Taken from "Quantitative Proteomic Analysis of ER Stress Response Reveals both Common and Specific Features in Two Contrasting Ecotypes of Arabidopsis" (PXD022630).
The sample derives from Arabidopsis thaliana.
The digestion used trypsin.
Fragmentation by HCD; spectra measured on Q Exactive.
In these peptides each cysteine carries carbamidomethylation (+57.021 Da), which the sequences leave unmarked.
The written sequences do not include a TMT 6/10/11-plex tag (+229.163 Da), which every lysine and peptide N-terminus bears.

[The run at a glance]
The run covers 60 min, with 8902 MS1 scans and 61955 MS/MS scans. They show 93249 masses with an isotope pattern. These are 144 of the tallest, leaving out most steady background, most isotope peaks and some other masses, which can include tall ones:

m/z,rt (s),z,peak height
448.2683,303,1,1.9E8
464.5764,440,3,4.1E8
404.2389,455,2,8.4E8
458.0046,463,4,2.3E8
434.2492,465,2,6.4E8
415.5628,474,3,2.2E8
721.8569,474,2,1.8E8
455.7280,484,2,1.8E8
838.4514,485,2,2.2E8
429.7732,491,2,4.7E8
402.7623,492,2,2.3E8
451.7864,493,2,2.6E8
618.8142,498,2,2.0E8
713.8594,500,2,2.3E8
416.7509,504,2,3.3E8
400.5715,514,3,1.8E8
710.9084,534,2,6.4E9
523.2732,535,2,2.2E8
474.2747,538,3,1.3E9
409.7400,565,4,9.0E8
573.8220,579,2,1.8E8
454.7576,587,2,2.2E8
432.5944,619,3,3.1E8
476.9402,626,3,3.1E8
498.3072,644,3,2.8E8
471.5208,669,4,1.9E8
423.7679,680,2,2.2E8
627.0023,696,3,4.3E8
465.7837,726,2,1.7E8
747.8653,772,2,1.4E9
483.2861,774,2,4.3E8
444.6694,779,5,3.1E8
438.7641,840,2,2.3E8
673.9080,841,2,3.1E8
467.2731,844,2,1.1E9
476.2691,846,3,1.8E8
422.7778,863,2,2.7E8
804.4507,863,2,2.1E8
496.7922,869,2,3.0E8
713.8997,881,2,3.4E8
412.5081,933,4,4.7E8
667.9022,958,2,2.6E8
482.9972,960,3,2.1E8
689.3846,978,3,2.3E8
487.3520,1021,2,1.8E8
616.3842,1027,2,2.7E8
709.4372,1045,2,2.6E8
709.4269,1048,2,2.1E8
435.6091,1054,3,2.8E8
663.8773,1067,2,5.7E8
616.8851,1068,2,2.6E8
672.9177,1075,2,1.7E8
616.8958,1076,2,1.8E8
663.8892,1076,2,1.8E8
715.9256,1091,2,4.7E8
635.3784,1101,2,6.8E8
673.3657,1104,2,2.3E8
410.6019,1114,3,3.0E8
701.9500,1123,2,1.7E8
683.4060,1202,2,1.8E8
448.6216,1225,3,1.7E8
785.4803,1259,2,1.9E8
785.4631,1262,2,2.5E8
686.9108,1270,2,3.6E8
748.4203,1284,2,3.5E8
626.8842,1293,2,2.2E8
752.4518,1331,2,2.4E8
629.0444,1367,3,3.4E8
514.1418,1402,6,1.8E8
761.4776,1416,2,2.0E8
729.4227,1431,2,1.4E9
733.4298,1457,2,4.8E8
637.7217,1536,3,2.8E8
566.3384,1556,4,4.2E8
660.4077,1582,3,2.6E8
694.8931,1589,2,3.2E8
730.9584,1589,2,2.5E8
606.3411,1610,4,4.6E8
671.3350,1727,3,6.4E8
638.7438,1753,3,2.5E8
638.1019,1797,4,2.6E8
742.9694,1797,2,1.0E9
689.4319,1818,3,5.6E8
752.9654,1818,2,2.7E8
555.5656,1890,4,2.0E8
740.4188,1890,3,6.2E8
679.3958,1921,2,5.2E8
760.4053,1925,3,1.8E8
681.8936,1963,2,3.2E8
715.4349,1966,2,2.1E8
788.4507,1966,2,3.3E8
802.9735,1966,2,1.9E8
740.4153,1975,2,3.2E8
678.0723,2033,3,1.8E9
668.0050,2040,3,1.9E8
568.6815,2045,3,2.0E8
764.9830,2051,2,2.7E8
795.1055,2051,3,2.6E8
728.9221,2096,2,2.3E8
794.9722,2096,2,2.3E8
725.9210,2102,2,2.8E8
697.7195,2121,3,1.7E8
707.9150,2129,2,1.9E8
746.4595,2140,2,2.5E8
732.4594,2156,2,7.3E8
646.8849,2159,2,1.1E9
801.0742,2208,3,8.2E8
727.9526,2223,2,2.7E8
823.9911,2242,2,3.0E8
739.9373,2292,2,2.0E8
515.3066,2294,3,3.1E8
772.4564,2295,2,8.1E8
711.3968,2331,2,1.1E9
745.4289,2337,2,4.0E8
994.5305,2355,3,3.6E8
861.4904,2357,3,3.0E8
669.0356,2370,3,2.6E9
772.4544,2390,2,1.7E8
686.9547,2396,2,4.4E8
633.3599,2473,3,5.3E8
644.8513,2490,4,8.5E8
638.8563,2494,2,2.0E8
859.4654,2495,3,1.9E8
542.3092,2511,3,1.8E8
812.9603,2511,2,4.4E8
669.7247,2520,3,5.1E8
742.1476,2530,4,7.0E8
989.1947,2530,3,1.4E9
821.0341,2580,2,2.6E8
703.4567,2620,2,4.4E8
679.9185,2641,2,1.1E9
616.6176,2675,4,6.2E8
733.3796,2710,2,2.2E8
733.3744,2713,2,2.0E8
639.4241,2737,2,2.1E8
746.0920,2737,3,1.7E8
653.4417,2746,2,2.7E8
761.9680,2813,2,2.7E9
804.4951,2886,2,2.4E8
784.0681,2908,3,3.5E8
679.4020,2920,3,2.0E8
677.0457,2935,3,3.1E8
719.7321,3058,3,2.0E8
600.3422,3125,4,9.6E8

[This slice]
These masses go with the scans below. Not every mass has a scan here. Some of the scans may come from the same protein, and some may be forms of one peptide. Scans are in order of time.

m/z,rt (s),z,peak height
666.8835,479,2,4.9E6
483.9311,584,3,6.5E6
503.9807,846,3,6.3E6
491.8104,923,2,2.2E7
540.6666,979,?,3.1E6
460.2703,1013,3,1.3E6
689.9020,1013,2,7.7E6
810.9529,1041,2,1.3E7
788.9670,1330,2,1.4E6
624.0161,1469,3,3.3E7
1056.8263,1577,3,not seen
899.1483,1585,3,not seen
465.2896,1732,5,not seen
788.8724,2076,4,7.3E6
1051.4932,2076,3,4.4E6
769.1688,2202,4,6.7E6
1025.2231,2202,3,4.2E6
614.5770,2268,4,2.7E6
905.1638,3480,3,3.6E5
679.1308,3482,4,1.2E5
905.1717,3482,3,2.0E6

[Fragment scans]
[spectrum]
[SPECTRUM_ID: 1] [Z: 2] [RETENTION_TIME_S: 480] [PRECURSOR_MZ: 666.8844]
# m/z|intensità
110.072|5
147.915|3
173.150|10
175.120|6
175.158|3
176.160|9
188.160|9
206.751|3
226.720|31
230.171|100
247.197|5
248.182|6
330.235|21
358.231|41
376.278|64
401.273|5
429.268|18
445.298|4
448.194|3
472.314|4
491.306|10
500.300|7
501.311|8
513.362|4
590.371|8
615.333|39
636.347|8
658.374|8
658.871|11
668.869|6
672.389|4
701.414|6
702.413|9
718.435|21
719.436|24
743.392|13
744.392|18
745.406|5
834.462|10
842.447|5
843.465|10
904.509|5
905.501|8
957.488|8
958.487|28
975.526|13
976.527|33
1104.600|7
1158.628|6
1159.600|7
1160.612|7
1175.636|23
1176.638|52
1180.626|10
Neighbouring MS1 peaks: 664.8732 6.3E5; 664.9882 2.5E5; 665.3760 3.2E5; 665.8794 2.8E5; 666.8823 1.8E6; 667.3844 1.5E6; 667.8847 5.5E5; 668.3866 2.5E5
Top candidate: QAADQVDK
Assignment confidence: near certain
Annotated peaks:
y1: 376.278
y2: 491.306
y3: 590.371
y4: 718.435
y6: 904.509
y7: 975.526
b1: 358.231
b2: 429.268
b3: 500.300
b4: 615.333
b5: 743.392
b6: 842.447
b7: 957.488
y4-17: 701.414
a1: 330.235
a2: 401.273
a3: 472.314
precursor-17(2+): 658.374
cleaved tag: 230.171
precursor-17(2+)+i: 658.871

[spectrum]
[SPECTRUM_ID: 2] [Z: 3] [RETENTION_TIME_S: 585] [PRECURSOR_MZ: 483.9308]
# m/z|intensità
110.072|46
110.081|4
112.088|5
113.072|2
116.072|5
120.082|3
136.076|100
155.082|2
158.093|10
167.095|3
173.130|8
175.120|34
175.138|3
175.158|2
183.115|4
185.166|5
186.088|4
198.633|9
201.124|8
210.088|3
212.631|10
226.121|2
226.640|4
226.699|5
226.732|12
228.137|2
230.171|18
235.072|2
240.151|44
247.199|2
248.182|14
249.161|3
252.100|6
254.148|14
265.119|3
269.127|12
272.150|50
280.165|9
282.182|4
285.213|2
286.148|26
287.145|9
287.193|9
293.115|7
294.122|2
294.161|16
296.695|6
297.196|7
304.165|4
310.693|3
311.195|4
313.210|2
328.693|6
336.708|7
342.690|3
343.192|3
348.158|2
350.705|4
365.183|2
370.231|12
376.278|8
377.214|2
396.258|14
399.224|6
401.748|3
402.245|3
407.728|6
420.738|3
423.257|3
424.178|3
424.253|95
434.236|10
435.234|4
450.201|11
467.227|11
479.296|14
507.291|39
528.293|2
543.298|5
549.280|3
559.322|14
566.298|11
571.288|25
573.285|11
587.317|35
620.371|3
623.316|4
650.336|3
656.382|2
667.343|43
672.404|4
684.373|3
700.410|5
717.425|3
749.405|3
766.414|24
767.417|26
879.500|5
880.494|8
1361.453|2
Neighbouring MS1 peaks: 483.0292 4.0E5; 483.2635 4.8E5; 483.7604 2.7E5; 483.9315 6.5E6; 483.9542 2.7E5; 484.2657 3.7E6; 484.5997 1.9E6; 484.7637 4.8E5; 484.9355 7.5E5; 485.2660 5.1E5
Top candidate: M[Oxidation]GHLVTVYER
Assignment confidence: very likely
Annotated peaks:
y1: 175.120
y2: 304.165
y3: 467.227
y4: 566.298
y5: 667.343
y6: 766.414
y7: 879.500
b3: 571.288
b3(2+): 286.148
b4: 684.373
b4(2+): 342.690
y1-17: 158.093
y3-17: 450.201
y9-18(2+): 528.293
b2-64: 370.231
b3-64: 507.291
b4-64: 620.371
a3: 543.298
a4: 656.382
immonium H: 110.072
immonium R-17: 112.088
immonium Y: 136.076
cleaved tag: 230.171

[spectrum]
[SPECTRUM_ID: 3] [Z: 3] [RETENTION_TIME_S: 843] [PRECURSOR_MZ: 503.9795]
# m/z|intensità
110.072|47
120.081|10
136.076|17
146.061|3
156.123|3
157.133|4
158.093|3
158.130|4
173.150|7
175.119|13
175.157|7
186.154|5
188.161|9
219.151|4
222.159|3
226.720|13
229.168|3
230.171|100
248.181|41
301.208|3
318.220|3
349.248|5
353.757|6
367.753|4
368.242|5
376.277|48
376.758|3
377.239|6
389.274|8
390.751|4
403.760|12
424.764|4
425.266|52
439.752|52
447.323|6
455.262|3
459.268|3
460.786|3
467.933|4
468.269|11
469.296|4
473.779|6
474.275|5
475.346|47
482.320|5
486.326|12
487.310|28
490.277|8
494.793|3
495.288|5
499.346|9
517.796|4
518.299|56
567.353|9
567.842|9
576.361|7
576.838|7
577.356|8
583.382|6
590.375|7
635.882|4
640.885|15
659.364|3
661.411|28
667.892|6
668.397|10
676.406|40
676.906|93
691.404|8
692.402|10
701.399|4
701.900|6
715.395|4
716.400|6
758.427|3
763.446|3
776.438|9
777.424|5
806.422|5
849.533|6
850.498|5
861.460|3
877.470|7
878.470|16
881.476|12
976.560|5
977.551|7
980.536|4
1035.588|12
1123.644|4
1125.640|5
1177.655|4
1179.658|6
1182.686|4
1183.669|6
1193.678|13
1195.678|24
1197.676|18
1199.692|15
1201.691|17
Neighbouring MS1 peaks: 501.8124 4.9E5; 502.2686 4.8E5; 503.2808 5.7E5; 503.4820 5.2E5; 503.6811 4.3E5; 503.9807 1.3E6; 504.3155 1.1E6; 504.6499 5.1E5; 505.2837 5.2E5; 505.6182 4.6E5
Top candidate: FKDADVK
Assignment confidence: very likely
Annotated peaks:
y1: 376.277
y2: 475.346
y3: 590.375
y4: 661.411
y5: 776.438
y6(2+): 567.353
b1: 377.239
b2(2+): 367.753
b3: 849.533
b3(2+): 425.266
b4(2+): 460.786
b5: 1035.588
b5(2+): 518.299
y5-18: 758.427
a1: 349.248
int KDAD: 659.364
immonium F: 120.081
cleaved tag: 230.171

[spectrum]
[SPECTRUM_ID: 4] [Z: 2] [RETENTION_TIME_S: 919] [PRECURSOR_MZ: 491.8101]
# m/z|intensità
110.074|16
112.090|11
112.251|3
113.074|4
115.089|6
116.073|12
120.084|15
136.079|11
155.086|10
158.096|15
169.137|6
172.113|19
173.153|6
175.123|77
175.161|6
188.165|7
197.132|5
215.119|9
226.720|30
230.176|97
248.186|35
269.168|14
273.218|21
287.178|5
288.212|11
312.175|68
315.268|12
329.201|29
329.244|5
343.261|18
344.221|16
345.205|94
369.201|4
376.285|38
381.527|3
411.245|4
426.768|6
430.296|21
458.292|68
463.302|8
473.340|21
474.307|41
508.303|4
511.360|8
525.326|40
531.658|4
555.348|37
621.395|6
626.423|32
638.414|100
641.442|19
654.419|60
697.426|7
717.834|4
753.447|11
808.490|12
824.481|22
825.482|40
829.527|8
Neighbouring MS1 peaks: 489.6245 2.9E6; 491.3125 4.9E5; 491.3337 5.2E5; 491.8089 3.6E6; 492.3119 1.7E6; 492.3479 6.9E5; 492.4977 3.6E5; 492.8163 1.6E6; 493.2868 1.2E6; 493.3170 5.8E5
Top candidate: DLPVPGR
Assignment confidence: near certain
Annotated peaks:
y1: 175.123
y3: 329.201
y5: 525.326
y6: 638.414
b1: 345.205
b2: 458.292
b3: 555.348
b4: 654.419
b6: 808.490
y1-17: 158.096
y2-17: 215.119
y3-17: 312.175
y4-17: 411.245
y5-17: 508.303
a2: 430.296
a4: 626.423
int PG: 155.086
int PV-28: 169.137
int PV: 197.132
immonium R-17: 112.090
cleaved tag: 230.176

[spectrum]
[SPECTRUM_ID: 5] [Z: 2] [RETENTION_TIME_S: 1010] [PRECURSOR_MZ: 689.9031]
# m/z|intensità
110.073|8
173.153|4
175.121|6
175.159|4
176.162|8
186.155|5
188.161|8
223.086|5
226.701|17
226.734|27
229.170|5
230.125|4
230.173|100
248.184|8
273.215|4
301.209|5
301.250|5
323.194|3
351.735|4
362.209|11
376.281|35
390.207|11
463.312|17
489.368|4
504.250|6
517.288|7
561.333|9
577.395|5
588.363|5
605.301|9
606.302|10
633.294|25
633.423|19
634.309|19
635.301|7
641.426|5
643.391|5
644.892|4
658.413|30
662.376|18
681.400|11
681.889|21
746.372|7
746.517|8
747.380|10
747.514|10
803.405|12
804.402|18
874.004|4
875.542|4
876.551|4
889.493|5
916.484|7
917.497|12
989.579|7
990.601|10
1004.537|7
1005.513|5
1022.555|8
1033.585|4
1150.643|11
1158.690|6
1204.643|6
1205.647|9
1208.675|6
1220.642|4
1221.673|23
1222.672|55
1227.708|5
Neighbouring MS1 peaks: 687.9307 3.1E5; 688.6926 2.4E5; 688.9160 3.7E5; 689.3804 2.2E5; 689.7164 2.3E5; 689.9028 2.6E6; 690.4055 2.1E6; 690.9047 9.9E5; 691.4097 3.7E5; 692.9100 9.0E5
Top candidate: CNELGLSK
Assignment confidence: near certain
Annotated peaks:
y1: 376.281
y2: 463.312
y4: 633.423
y5: 746.517
y6: 875.542
y7: 989.579
b1: 390.207
b2: 504.250
b3: 633.294
b4: 746.372
b5: 803.405
b6: 916.484
a1: 362.209
a3: 605.301
precursor-17(2+): 681.400
cleaved tag: 230.173
y6+i: 876.551

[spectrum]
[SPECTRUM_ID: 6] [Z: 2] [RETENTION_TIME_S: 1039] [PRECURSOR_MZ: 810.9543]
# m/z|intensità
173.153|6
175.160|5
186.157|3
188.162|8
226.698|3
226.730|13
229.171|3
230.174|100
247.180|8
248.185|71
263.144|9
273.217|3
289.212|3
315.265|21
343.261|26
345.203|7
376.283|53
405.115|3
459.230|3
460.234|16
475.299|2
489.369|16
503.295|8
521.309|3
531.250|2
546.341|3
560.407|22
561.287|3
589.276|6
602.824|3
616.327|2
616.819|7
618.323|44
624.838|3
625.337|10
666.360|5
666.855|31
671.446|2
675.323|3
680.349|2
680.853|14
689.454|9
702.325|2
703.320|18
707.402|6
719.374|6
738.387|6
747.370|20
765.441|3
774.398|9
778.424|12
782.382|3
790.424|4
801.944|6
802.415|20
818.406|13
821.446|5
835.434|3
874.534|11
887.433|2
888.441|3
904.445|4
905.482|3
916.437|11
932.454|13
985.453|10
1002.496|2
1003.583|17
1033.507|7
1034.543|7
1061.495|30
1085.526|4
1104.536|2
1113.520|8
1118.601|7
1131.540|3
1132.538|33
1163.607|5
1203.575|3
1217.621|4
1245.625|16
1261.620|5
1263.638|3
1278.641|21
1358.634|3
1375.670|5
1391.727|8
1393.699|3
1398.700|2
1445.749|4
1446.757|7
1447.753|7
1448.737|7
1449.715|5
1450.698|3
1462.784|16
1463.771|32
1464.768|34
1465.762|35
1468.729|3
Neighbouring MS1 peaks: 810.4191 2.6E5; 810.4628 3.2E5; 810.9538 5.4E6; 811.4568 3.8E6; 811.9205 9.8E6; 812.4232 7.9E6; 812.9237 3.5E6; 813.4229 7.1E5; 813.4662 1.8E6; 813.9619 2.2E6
Top candidate: ICDEANEAIK
Assignment confidence: near certain
Annotated peaks:
y1: 376.283
y2: 489.369
y3: 560.407
y4: 689.454
y6: 874.534
y7: 1003.583
y8: 1118.601
y9: 1278.641
b1: 343.261
b2: 503.295
b3: 618.323
b4: 747.370
b5: 818.406
b6: 932.454
b7: 1061.495
b8: 1132.538
b9: 1245.625
y4-18: 671.446
y9-17: 1261.620
a1: 315.265
a2: 475.299
a4: 719.374
a6: 904.445
a7: 1033.507
a8: 1104.536
a9: 1217.621
precursor-18(2+): 801.944
int CDE: 405.115
cleaved tag: 230.174

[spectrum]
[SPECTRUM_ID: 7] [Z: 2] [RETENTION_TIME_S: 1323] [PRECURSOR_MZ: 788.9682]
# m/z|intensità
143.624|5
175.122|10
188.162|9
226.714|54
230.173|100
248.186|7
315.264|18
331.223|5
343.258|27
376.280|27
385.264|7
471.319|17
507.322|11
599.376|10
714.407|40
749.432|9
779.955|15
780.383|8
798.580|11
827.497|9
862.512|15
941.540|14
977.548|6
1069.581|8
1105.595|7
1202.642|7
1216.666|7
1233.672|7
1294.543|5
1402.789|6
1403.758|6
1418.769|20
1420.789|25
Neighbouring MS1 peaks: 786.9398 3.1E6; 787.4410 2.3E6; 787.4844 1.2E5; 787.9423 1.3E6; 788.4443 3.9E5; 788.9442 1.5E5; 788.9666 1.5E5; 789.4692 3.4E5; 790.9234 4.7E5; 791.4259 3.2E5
Top candidate: LQQDLNQMK isolated at M+1
Assignment confidence: near certain
Annotated peaks:
y1: 376.280
y2: 507.322
y4: 749.432
y5: 862.512
y6: 977.548
y7: 1105.595
y8: 1233.672
b1: 343.258
b2: 471.319
b3: 599.376
b4: 714.407
b5: 827.497
b6: 941.540
b7: 1069.581
a1: 315.264
precursor-17(2+): 779.955
cleaved tag: 230.173

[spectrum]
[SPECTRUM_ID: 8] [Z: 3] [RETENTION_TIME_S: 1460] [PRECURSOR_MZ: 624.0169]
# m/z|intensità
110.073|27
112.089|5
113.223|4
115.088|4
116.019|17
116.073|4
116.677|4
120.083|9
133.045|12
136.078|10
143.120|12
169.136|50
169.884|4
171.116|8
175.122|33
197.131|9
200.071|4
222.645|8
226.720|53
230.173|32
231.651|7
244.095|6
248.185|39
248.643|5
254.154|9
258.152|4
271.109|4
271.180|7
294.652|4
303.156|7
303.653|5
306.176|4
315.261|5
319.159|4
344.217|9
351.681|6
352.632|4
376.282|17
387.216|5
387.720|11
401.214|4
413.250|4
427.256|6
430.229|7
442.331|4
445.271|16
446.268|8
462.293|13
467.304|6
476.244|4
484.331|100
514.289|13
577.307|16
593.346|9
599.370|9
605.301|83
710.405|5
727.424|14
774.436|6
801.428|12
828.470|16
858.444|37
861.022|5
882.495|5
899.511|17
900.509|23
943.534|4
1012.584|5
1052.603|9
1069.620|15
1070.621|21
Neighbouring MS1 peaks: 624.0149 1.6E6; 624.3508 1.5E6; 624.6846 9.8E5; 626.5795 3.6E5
Top candidate: NTCPVGIATQDPVLR
Assignment confidence: near certain
Annotated peaks:
y1: 175.122
y4: 484.331
y5: 599.370
y6: 727.424
y7: 828.470
y8: 899.511
y9: 1012.584
y10: 1069.620
b1: 344.217
b2: 445.271
b3: 605.301
b5: 801.428
b6: 858.444
y2-17: 271.180
y4-17: 467.304
y6-17: 710.405
y8-17: 882.495
y10-17: 1052.603
b2-18: 427.256
a3: 577.307
int GI-28: 143.120
int PV-28: 169.136
int GI: 171.116
int PV: 197.131
int QD: 244.095
int PVG: 254.154
immonium R-17: 112.089
immonium C(cam): 133.045
cleaved tag: 230.173
b2+i: 446.268
y10+i: 1070.621

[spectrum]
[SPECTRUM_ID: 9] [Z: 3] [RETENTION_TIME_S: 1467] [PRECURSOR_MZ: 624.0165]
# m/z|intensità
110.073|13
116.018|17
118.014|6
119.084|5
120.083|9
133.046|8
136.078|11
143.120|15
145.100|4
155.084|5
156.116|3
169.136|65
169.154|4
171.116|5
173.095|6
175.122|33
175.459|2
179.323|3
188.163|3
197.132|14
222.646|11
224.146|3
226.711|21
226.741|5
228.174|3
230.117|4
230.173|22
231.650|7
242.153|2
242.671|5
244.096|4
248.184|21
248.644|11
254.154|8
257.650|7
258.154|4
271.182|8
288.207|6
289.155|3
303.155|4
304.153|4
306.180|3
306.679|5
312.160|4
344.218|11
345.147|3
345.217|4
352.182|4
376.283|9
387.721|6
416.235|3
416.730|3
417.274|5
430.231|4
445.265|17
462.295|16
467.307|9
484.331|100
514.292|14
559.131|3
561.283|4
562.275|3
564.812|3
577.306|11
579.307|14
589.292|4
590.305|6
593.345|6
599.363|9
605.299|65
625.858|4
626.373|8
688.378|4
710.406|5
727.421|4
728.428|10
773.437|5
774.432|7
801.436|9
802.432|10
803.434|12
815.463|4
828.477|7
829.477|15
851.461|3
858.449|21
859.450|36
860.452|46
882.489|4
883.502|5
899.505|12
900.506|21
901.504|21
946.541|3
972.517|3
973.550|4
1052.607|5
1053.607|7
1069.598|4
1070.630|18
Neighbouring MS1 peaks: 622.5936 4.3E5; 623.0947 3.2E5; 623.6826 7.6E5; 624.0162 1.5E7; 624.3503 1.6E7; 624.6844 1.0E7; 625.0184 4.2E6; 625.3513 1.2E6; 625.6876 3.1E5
The same precursor as scan 8 and at about the same time. Shared peaks include that scan's b6, y1, y4, y5, y6, y7, y8 and y10.
Top candidate: NTCPVGIATQDPVLR
Assignment confidence: near certain
Annotated peaks:
y1: 175.122
y2: 288.207
y4: 484.331
y4(2+): 242.671
y5: 599.363
y6: 727.421
y7: 828.477
y8: 899.505
y10: 1069.598
b1: 344.218
b2: 445.265
b3: 605.299
b5: 801.436
b6: 858.449
y2-17: 271.182
y4-17: 467.307
y6-17: 710.406
y8-17: 882.489
y10-17: 1052.607
a2: 417.274
a3: 577.306
a5: 773.437
int GIA: 242.153
int PVG: 254.154
int DPV: 312.160
int TQD: 345.147
immonium C(cam): 133.046
cleaved tag: 230.173
b1+i: 345.217

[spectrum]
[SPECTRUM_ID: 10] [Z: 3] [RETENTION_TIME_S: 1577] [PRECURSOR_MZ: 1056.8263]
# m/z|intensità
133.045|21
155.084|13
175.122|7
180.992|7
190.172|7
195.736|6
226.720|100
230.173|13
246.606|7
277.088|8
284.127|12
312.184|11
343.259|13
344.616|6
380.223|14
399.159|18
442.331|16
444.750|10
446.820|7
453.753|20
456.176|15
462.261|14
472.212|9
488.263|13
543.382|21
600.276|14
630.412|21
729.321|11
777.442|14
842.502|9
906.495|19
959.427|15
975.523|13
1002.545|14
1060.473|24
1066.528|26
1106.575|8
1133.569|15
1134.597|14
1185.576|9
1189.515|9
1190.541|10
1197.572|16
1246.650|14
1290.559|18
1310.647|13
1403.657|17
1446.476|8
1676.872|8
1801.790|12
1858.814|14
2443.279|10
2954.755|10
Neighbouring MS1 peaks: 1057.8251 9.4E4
Top candidate: IVTSM[Oxidation]ECMIGPEGDLTETTEEQCHR
Assignment confidence: near certain
Annotated peaks:
y1: 175.122
y2: 312.184
y3: 472.212
y4: 600.276
y5: 729.321
y7: 959.427
y8: 1060.473
y9: 1189.515
y10: 1290.559
y11: 1403.657
y15: 1801.790
y16: 1858.814
b1: 343.259
b2: 442.331
b3: 543.382
b4: 630.412
b5: 777.442
b6: 906.495
b7: 1066.528
b8: 1197.572
b9: 1310.647
b6-64: 842.502
b8-64: 1133.569
b9-64: 1246.650
int GP: 155.084
int M[Oxidation]E: 277.088
int GPE: 284.127
int PEGD: 399.159
immonium C(cam): 133.045
cleaved tag: 230.173

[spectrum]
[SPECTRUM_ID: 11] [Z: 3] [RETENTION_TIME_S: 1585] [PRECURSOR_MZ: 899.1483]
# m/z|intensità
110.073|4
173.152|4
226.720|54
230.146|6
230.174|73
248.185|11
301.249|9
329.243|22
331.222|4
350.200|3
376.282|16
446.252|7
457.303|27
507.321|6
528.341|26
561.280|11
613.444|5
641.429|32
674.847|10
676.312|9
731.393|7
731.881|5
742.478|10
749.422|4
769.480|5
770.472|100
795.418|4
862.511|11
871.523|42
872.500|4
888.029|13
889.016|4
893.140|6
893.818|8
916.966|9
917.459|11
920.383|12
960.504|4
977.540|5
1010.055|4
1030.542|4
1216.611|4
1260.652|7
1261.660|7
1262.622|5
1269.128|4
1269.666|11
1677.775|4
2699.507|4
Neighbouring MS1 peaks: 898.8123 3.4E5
Top candidate: TDDDEDAKLQQDLNQMK isolated at M+1
Assignment confidence: near certain
Annotated peaks:
y1: 376.282
y2: 507.321
y4: 749.422
y5: 862.511
y6: 977.540
y11(2+): 888.029
y13(2+): 1010.055
b1: 331.222
b2: 446.252
b3: 561.280
b4: 676.312
b6: 920.383
b8(2+): 674.847
b9(2+): 731.393
b10(2+): 795.418
b12(2+): 916.966
b14(2+): 1030.542
y6-17: 960.504
precursor-17(3+): 893.140
cleaved tag: 230.174
b12(2+)+i: 917.459

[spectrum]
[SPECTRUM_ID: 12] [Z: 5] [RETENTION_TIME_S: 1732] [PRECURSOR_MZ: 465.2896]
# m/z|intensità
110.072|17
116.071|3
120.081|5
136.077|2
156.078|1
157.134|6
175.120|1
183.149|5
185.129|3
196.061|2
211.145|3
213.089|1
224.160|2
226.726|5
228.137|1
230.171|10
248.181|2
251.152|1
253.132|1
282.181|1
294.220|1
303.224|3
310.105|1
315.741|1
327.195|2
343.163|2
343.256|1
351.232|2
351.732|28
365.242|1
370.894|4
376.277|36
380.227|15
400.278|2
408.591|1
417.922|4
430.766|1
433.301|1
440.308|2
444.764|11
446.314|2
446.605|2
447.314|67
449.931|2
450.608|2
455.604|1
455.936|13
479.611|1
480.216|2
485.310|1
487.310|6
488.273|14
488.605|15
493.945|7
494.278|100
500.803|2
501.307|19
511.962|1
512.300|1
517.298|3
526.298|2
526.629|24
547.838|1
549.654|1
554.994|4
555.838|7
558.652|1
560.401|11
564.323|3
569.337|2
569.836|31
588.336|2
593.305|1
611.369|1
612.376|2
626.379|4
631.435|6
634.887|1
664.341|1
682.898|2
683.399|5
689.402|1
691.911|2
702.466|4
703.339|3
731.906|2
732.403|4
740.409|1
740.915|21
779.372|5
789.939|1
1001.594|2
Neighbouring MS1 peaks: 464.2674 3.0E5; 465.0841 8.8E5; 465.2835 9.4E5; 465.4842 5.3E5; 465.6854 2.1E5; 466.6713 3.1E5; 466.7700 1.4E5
Top candidate: KN[Deamidated]GEIHLNDPLAIAK isolated at M+1
Assignment confidence: very likely
Annotated peaks:
y1: 376.277
y2: 447.314
y2(2+): 224.160
y3: 560.401
y4: 631.435
b1(2+): 294.220
b2(2+): 351.732
b4(2+): 444.764
b5(2+): 501.307
b6(2+): 569.836
b7(2+): 626.379
b7(3+): 417.922
b8(2+): 683.399
b8(3+): 455.936
b9(2+): 740.915
b9(3+): 494.278
b10(3+): 526.629
b11(3+): 564.323
b9-18(2+): 731.906
b9-17(2+): 732.403
int LA-28: 157.134
int PL-28: 183.149
int LA: 185.129
int PL: 211.145
int DP: 213.089
int LN: 228.137
int IH: 251.152
int PLA: 282.181
int LND: 343.163
int HLND: 480.216
immonium H: 110.072
cleaved tag: 230.171

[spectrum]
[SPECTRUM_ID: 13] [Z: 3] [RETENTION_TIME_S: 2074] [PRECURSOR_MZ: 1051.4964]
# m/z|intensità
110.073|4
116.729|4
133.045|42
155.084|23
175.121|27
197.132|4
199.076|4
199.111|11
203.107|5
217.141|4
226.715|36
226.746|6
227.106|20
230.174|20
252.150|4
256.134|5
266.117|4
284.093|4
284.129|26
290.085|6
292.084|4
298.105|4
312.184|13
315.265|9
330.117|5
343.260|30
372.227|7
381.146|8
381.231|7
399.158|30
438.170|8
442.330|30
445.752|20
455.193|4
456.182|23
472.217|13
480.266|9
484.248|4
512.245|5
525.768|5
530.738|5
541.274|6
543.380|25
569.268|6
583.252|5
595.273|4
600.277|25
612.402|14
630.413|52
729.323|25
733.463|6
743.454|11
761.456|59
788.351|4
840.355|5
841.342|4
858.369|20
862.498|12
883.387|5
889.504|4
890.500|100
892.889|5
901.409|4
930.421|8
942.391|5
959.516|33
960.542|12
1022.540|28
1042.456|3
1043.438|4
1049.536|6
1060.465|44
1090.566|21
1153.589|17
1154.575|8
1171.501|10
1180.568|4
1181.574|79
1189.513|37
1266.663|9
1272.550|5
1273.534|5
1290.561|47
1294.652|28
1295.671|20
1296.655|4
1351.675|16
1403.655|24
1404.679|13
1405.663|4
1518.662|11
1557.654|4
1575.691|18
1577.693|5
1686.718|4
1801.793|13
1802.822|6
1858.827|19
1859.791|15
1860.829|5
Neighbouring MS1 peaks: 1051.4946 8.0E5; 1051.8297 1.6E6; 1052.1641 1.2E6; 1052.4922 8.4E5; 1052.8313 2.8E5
Relative to scan 10, this peptide measures about 15.99 Da lighter. Shared peaks include scan 10's y4, y5, y8, y9, y10, y11, y15 and y16. Shifted by that mass: scan 10's b5 to 761.456, b6 to 890.500, b8 to 1181.574, b9 to 1294.652.
Top candidate: IVTSMECMIGPEGDLTETTEEQCHR
Assignment confidence: near certain
Annotated peaks:
y1: 175.121
y2: 312.184
y3: 472.217
y4: 600.277
y5: 729.323
y6: 858.369
y8: 1060.465
y8(2+): 530.738
y9: 1189.513
y10: 1290.561
y11: 1403.655
y12: 1518.662
y13: 1575.691
y13(2+): 788.351
y15: 1801.793
y15(2+): 901.409
y16: 1858.827
b1: 343.260
b2: 442.330
b3: 543.380
b4: 630.413
b5: 761.456
b6: 890.500
b8: 1181.574
b9: 1294.652
b10: 1351.675
y3-17: 455.193
y4-17: 583.252
y6-18: 840.355
y6-17: 841.342
y7-17: 942.391
y8-18: 1042.456
y8-17: 1043.438
y9-18: 1171.501
y10-18: 1272.550
y10-17: 1273.534
y14-18: 1686.718
y15-17(2+): 892.889
b4-18: 612.402
a1: 315.265
a5: 733.463
a6: 862.498
a8: 1153.589
a9: 1266.663
int GP: 155.084
int PE-28: 199.111
int TT: 203.107
int PE: 227.106
int GPE-18: 266.117
int GPE: 284.129
int EC: 290.085
int CM: 292.084
int CH: 298.105
int PEGD: 399.158
int PEGDL: 512.245
immonium H: 110.073
immonium C(cam): 133.045
cleaved tag: 230.174
a8+i: 1154.575
b9+i: 1295.671
b9+2i: 1296.655
y11+i: 1404.679
y11+2i: 1405.663
y15+i: 1802.822

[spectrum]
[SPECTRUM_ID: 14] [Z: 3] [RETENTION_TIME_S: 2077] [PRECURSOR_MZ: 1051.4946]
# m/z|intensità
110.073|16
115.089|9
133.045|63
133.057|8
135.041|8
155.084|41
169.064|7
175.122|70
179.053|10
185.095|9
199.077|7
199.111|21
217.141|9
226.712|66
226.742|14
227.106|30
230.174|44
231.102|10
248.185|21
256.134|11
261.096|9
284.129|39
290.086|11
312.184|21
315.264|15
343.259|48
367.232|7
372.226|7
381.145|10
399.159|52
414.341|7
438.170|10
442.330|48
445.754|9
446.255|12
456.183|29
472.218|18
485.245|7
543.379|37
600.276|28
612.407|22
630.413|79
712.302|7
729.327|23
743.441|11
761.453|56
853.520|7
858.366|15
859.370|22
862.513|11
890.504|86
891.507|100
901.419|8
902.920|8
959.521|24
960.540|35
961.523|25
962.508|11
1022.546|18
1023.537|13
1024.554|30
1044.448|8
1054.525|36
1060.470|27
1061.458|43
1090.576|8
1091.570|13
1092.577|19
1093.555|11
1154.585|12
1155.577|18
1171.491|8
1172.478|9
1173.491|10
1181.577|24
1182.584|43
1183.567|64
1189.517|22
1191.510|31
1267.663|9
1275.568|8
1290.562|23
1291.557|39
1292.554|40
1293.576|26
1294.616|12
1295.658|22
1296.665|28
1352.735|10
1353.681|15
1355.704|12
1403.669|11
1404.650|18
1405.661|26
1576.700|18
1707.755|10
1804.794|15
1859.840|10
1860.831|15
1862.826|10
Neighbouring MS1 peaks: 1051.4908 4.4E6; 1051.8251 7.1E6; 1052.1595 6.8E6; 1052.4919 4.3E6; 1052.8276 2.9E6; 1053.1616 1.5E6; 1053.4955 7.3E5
The same precursor as scan 13 and at about the same time. The peaks in common include that scan's y4, y5, y6, y8, y9, y10, y11 and y15(2+).
Top candidate: IVTSMECMIGPEGDLTETTEEQCHR
Assignment confidence: near certain
Annotated peaks:
y1: 175.122
y2: 312.184
y3: 472.218
y4: 600.276
y5: 729.327
y6: 858.366
y8: 1060.470
y9: 1189.517
y10: 1290.562
y11: 1403.669
y15(2+): 901.419
b1: 343.259
b2: 442.330
b3: 543.379
b4: 630.413
b5: 761.453
b6: 890.504
b8: 1181.577
y5-17: 712.302
y9-18: 1171.491
y9-17: 1172.478
b4-18: 612.407
b5-18: 743.441
a1: 315.264
a2: 414.341
a6: 862.513
int GPE: 284.129
int PEGD: 399.159
immonium H: 110.073
immonium C(cam): 133.045
cleaved tag: 230.174
y9-17+i: 1173.491
y11+i: 1404.650
y11+2i: 1405.661

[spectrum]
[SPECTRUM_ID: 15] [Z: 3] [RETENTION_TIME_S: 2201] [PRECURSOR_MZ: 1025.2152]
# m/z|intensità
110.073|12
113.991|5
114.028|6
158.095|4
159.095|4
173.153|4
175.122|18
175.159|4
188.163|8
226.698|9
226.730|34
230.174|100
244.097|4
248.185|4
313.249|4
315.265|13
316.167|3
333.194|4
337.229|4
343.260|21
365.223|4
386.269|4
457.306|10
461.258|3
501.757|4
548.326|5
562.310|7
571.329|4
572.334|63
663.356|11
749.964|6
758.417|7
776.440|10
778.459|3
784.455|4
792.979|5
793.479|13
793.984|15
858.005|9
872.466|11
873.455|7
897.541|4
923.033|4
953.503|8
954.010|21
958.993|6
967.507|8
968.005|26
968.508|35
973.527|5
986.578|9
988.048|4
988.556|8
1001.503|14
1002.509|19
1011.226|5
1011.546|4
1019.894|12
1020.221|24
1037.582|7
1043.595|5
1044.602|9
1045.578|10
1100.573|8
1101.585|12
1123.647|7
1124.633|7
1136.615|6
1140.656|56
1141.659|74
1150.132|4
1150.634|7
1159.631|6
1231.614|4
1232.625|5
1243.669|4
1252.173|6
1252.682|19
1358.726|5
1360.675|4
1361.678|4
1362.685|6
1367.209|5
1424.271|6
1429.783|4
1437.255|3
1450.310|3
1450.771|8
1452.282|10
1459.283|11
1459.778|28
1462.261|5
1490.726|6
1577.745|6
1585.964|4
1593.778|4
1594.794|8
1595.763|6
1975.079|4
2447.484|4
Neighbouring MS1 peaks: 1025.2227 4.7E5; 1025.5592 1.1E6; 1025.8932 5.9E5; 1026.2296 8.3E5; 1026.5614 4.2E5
Top candidate: LNDWNEVMEESKPGPLLTTQSAR
Assignment confidence: near certain
Annotated peaks:
y1: 175.122
y3: 333.194
y4: 461.258
y5: 562.310
y6: 663.356
y7: 776.440
y9: 986.578
y10: 1043.595
y11: 1140.656
y13(2+): 792.979
b1: 343.260
b2: 457.306
b3: 572.334
b4: 758.417
b5: 872.466
b6: 1001.503
b7: 1100.573
b8: 1231.614
b9: 1360.675
b12(2+): 967.507
y1-17: 158.095
y3-17: 316.167
y11-17: 1123.647
b12-17(2+): 958.993
a1: 315.265
int PGPL: 365.223
immonium W: 159.095
cleaved tag: 230.174
b5+i: 873.455
y11-17+i: 1124.633
y11+i: 1141.659
b8+i: 1232.625
b9+i: 1361.678
b9+2i: 1362.685

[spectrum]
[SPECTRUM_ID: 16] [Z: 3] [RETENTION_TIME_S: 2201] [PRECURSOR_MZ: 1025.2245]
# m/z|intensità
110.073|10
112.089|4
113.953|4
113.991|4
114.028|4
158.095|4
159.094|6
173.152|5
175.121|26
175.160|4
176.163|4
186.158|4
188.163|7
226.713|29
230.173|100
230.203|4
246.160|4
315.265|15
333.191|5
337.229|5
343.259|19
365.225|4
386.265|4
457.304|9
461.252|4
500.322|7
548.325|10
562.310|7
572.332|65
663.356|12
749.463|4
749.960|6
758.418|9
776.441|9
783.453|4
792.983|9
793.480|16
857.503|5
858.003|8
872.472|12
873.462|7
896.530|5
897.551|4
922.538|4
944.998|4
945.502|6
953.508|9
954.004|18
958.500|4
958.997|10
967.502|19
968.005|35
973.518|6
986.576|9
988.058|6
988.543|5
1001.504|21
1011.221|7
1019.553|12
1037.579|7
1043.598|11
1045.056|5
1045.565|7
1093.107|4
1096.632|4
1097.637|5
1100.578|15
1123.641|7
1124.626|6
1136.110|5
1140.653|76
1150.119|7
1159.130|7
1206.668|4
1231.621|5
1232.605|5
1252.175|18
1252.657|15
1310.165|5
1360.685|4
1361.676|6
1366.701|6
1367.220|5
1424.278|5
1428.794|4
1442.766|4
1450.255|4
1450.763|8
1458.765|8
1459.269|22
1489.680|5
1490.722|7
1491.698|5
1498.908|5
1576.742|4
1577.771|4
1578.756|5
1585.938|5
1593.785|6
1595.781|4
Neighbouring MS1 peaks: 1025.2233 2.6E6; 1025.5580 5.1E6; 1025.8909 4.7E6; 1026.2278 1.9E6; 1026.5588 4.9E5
Same precursor as scan 15 and at about the same time. Recurring here: that scan's y4, y5, y6, y7, y9, y10, y11 and y13(2+).
Top candidate: LNDWNEVMEESKPGPLLTTQSAR
Assignment confidence: near certain
Annotated peaks:
y1: 175.121
y2: 246.160
y3: 333.191
y4: 461.252
y5: 562.310
y6: 663.356
y7: 776.441
y9: 986.576
y10: 1043.598
y11: 1140.653
y12(2+): 749.463
y13(2+): 792.983
y14(2+): 857.503
b1: 343.259
b2: 457.304
b3: 572.332
b4: 758.418
b5: 872.472
b6: 1001.504
b7: 1100.578
b8: 1231.621
b9: 1360.685
b10: 1489.680
b11: 1576.742
b12(2+): 967.502
b22(2+): 1450.255
y1-17: 158.095
y11-17: 1123.641
y18-17(2+): 1093.107
y19-17(2+): 1150.119
b12-18(2+): 958.500
b12-17(2+): 958.997
a1: 315.265
a6: 973.518
precursor-17(3+): 1019.553
int PGPL: 365.225
immonium R-17: 112.089
immonium W: 159.094
cleaved tag: 230.173
y12(2+)+i: 749.960
y13(2+)+i: 793.480
y14(2+)+i: 858.003
b5+i: 873.462
b12(2+)+i: 968.005
y11-17+i: 1124.626
b8+i: 1232.605
b9+i: 1361.676
b22(2+)+i: 1450.763

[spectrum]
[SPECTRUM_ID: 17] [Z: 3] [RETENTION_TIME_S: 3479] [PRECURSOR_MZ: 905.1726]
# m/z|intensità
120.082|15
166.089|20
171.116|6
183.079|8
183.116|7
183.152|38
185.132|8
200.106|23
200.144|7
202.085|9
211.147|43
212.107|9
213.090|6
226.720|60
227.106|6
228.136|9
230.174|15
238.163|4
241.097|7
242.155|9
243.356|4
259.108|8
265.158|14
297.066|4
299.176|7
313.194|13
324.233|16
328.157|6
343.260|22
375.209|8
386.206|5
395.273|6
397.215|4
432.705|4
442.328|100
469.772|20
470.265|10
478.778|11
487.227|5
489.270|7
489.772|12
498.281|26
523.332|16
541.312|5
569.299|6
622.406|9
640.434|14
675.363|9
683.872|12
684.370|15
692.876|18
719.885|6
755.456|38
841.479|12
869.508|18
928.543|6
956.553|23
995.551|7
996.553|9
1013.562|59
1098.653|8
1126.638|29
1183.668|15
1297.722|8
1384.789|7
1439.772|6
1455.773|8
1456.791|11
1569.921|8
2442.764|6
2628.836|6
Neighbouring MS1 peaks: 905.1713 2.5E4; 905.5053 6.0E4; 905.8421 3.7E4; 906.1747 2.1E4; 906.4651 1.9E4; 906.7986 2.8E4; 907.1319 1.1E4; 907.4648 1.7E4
Top candidate: LVPTDNSGLGNSALQTEPIIAQVF
Assignment confidence: near certain
Annotated peaks:
y1: 166.089
y2: 265.158
b1: 343.260
b2: 442.328
b4: 640.434
b5: 755.456
b6: 869.508
b7: 956.553
b8: 1013.562
b9: 1126.638
b10: 1183.668
b11: 1297.722
b13: 1455.773
y3-18: 375.209
b8-18: 995.551
a7: 928.543
a9: 1098.653
int GL: 171.116
int PI-28: 183.152
int AL: 185.132
int AQ: 200.106
int QV-28: 200.144
int NS: 202.085
int PI: 211.147
int EP: 227.106
int QV: 228.136
int NSG-18: 241.097
int LQ: 242.155
int NSG: 259.108
int AQV: 299.176
int ALQ: 313.194
int PII: 324.233
int TEP: 328.157
int NSAL: 386.206
int PIIA: 395.273
int PIIAQ: 523.332
int PIIAQV: 622.406
immonium F: 120.082
cleaved tag: 230.174
b13+i: 1456.791

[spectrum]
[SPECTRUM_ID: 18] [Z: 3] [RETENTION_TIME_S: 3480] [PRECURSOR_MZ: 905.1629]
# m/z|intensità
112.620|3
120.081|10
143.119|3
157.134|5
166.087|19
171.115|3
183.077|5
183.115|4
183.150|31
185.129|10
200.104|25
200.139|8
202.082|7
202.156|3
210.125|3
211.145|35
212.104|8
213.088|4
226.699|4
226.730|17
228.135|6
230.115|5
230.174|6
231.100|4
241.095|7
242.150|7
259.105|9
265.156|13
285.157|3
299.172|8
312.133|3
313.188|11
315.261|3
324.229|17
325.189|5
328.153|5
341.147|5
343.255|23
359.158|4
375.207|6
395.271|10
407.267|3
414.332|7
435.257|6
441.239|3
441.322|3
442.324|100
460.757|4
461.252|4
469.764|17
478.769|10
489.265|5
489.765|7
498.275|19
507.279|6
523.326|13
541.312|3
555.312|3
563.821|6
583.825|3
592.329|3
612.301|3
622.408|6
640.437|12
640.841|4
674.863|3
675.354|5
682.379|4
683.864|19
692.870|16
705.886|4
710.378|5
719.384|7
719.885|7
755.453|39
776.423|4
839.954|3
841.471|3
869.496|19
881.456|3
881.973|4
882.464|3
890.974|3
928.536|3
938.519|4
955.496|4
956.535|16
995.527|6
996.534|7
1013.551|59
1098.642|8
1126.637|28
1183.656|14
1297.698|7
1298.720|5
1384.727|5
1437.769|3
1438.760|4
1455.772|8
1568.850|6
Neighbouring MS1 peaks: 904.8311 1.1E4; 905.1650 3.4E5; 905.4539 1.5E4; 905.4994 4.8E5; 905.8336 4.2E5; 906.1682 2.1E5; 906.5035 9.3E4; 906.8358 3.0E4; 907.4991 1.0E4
Same precursor as scan 17 and at about the same time. The peaks in common include scan 17's b7, b8, b9, b10, b11, b13, y1 and y2.
Top candidate: LVPTDNSGLGNSALQTEPIIAQVF
Assignment confidence: very likely
Annotated peaks:
y1: 166.087
y2: 265.156
b1: 343.255
b2: 442.324
b5: 755.453
b6: 869.496
b7: 956.535
b8: 1013.551
b9: 1126.637
b10: 1183.656
b11: 1297.698
b12: 1384.727
b13: 1455.772
b14: 1568.850
y3-18: 375.207
b4-18: 622.408
b7-18: 938.519
b13-18: 1437.769
a1: 315.261
a2: 414.332
a7: 928.536
a9: 1098.642
int GL-28: 143.119
int AL-28: 157.134
int GL: 171.115
int PI-28: 183.150
int AL: 185.129
int AQ: 200.104
int QV-28: 200.139
int NS: 202.082
int PI: 211.145
int QT-18: 212.104
int TE-18: 213.088
int QV: 228.135
int QT: 230.115
int TE: 231.100
int NSG-18: 241.095
int LQ: 242.150
int NSG: 259.105
int LGN: 285.157
int AQV: 299.172
int ALQ: 313.188
int PII: 324.229
int TEP: 328.153
int QTE-18: 341.147
int QTE: 359.158
int PIIA: 395.271
int TEPI: 441.239
int PIIAQ: 523.326
immonium F: 120.081
cleaved tag: 230.174
b11+i: 1298.720
b13-18+i: 1438.760

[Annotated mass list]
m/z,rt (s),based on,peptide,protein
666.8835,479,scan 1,QAADQVDK,GLT1
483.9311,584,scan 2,M[Oxidation]GHLVTVYER,GLT1
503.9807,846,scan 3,FKDADVK,GLT1
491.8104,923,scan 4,DLPVPGR,GLT1
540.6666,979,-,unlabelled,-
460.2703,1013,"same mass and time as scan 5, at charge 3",CNELGLSK,GLT1
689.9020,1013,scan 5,CNELGLSK,GLT1
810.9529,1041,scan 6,ICDEANEAIK,GLT1
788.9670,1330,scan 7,LQQDLNQMK isolated at M+1,GLT1
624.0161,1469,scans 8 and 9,NTCPVGIATQDPVLR,GLT1
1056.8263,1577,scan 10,IVTSM[Oxidation]ECMIGPEGDLTETTEEQCHR,GLT1
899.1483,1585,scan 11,TDDDEDAKLQQDLNQMK isolated at M+1,GLT1
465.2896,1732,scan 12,KN[Deamidated]GEIHLNDPLAIAK isolated at M+1,GLT1
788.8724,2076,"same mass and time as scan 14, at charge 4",IVTSMECMIGPEGDLTETTEEQCHR,GLT1
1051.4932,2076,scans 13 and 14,IVTSMECMIGPEGDLTETTEEQCHR,GLT1
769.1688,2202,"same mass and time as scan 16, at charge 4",LNDWNEVMEESKPGPLLTTQSAR,GLT1
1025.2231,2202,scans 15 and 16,LNDWNEVMEESKPGPLLTTQSAR,GLT1
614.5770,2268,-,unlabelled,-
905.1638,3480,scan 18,LVPTDNSGLGNSALQTEPIIAQVF,GLT1
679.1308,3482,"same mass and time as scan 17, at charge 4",LVPTDNSGLGNSALQTEPIIAQVF,GLT1
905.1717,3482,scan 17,LVPTDNSGLGNSALQTEPIIAQVF,GLT1

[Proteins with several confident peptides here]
- Scans 1, 2, 3, 4, 5, 6, 7, 8, 9, 10, 11, 12, 13, 14, 15, 16, 17 and 18: 13 peptides of Glutamate synthase 1 [NADH], chloroplastic (GLT1, Q9LV03). These scans cover residues 225-248, 375-382, 661-685, 734-743, 942-956, 991-997, 1273-1287, 1722-1744, 1867-1876, 1948-1954, 2174-2181 and 2186-2202 of its 2208 residues.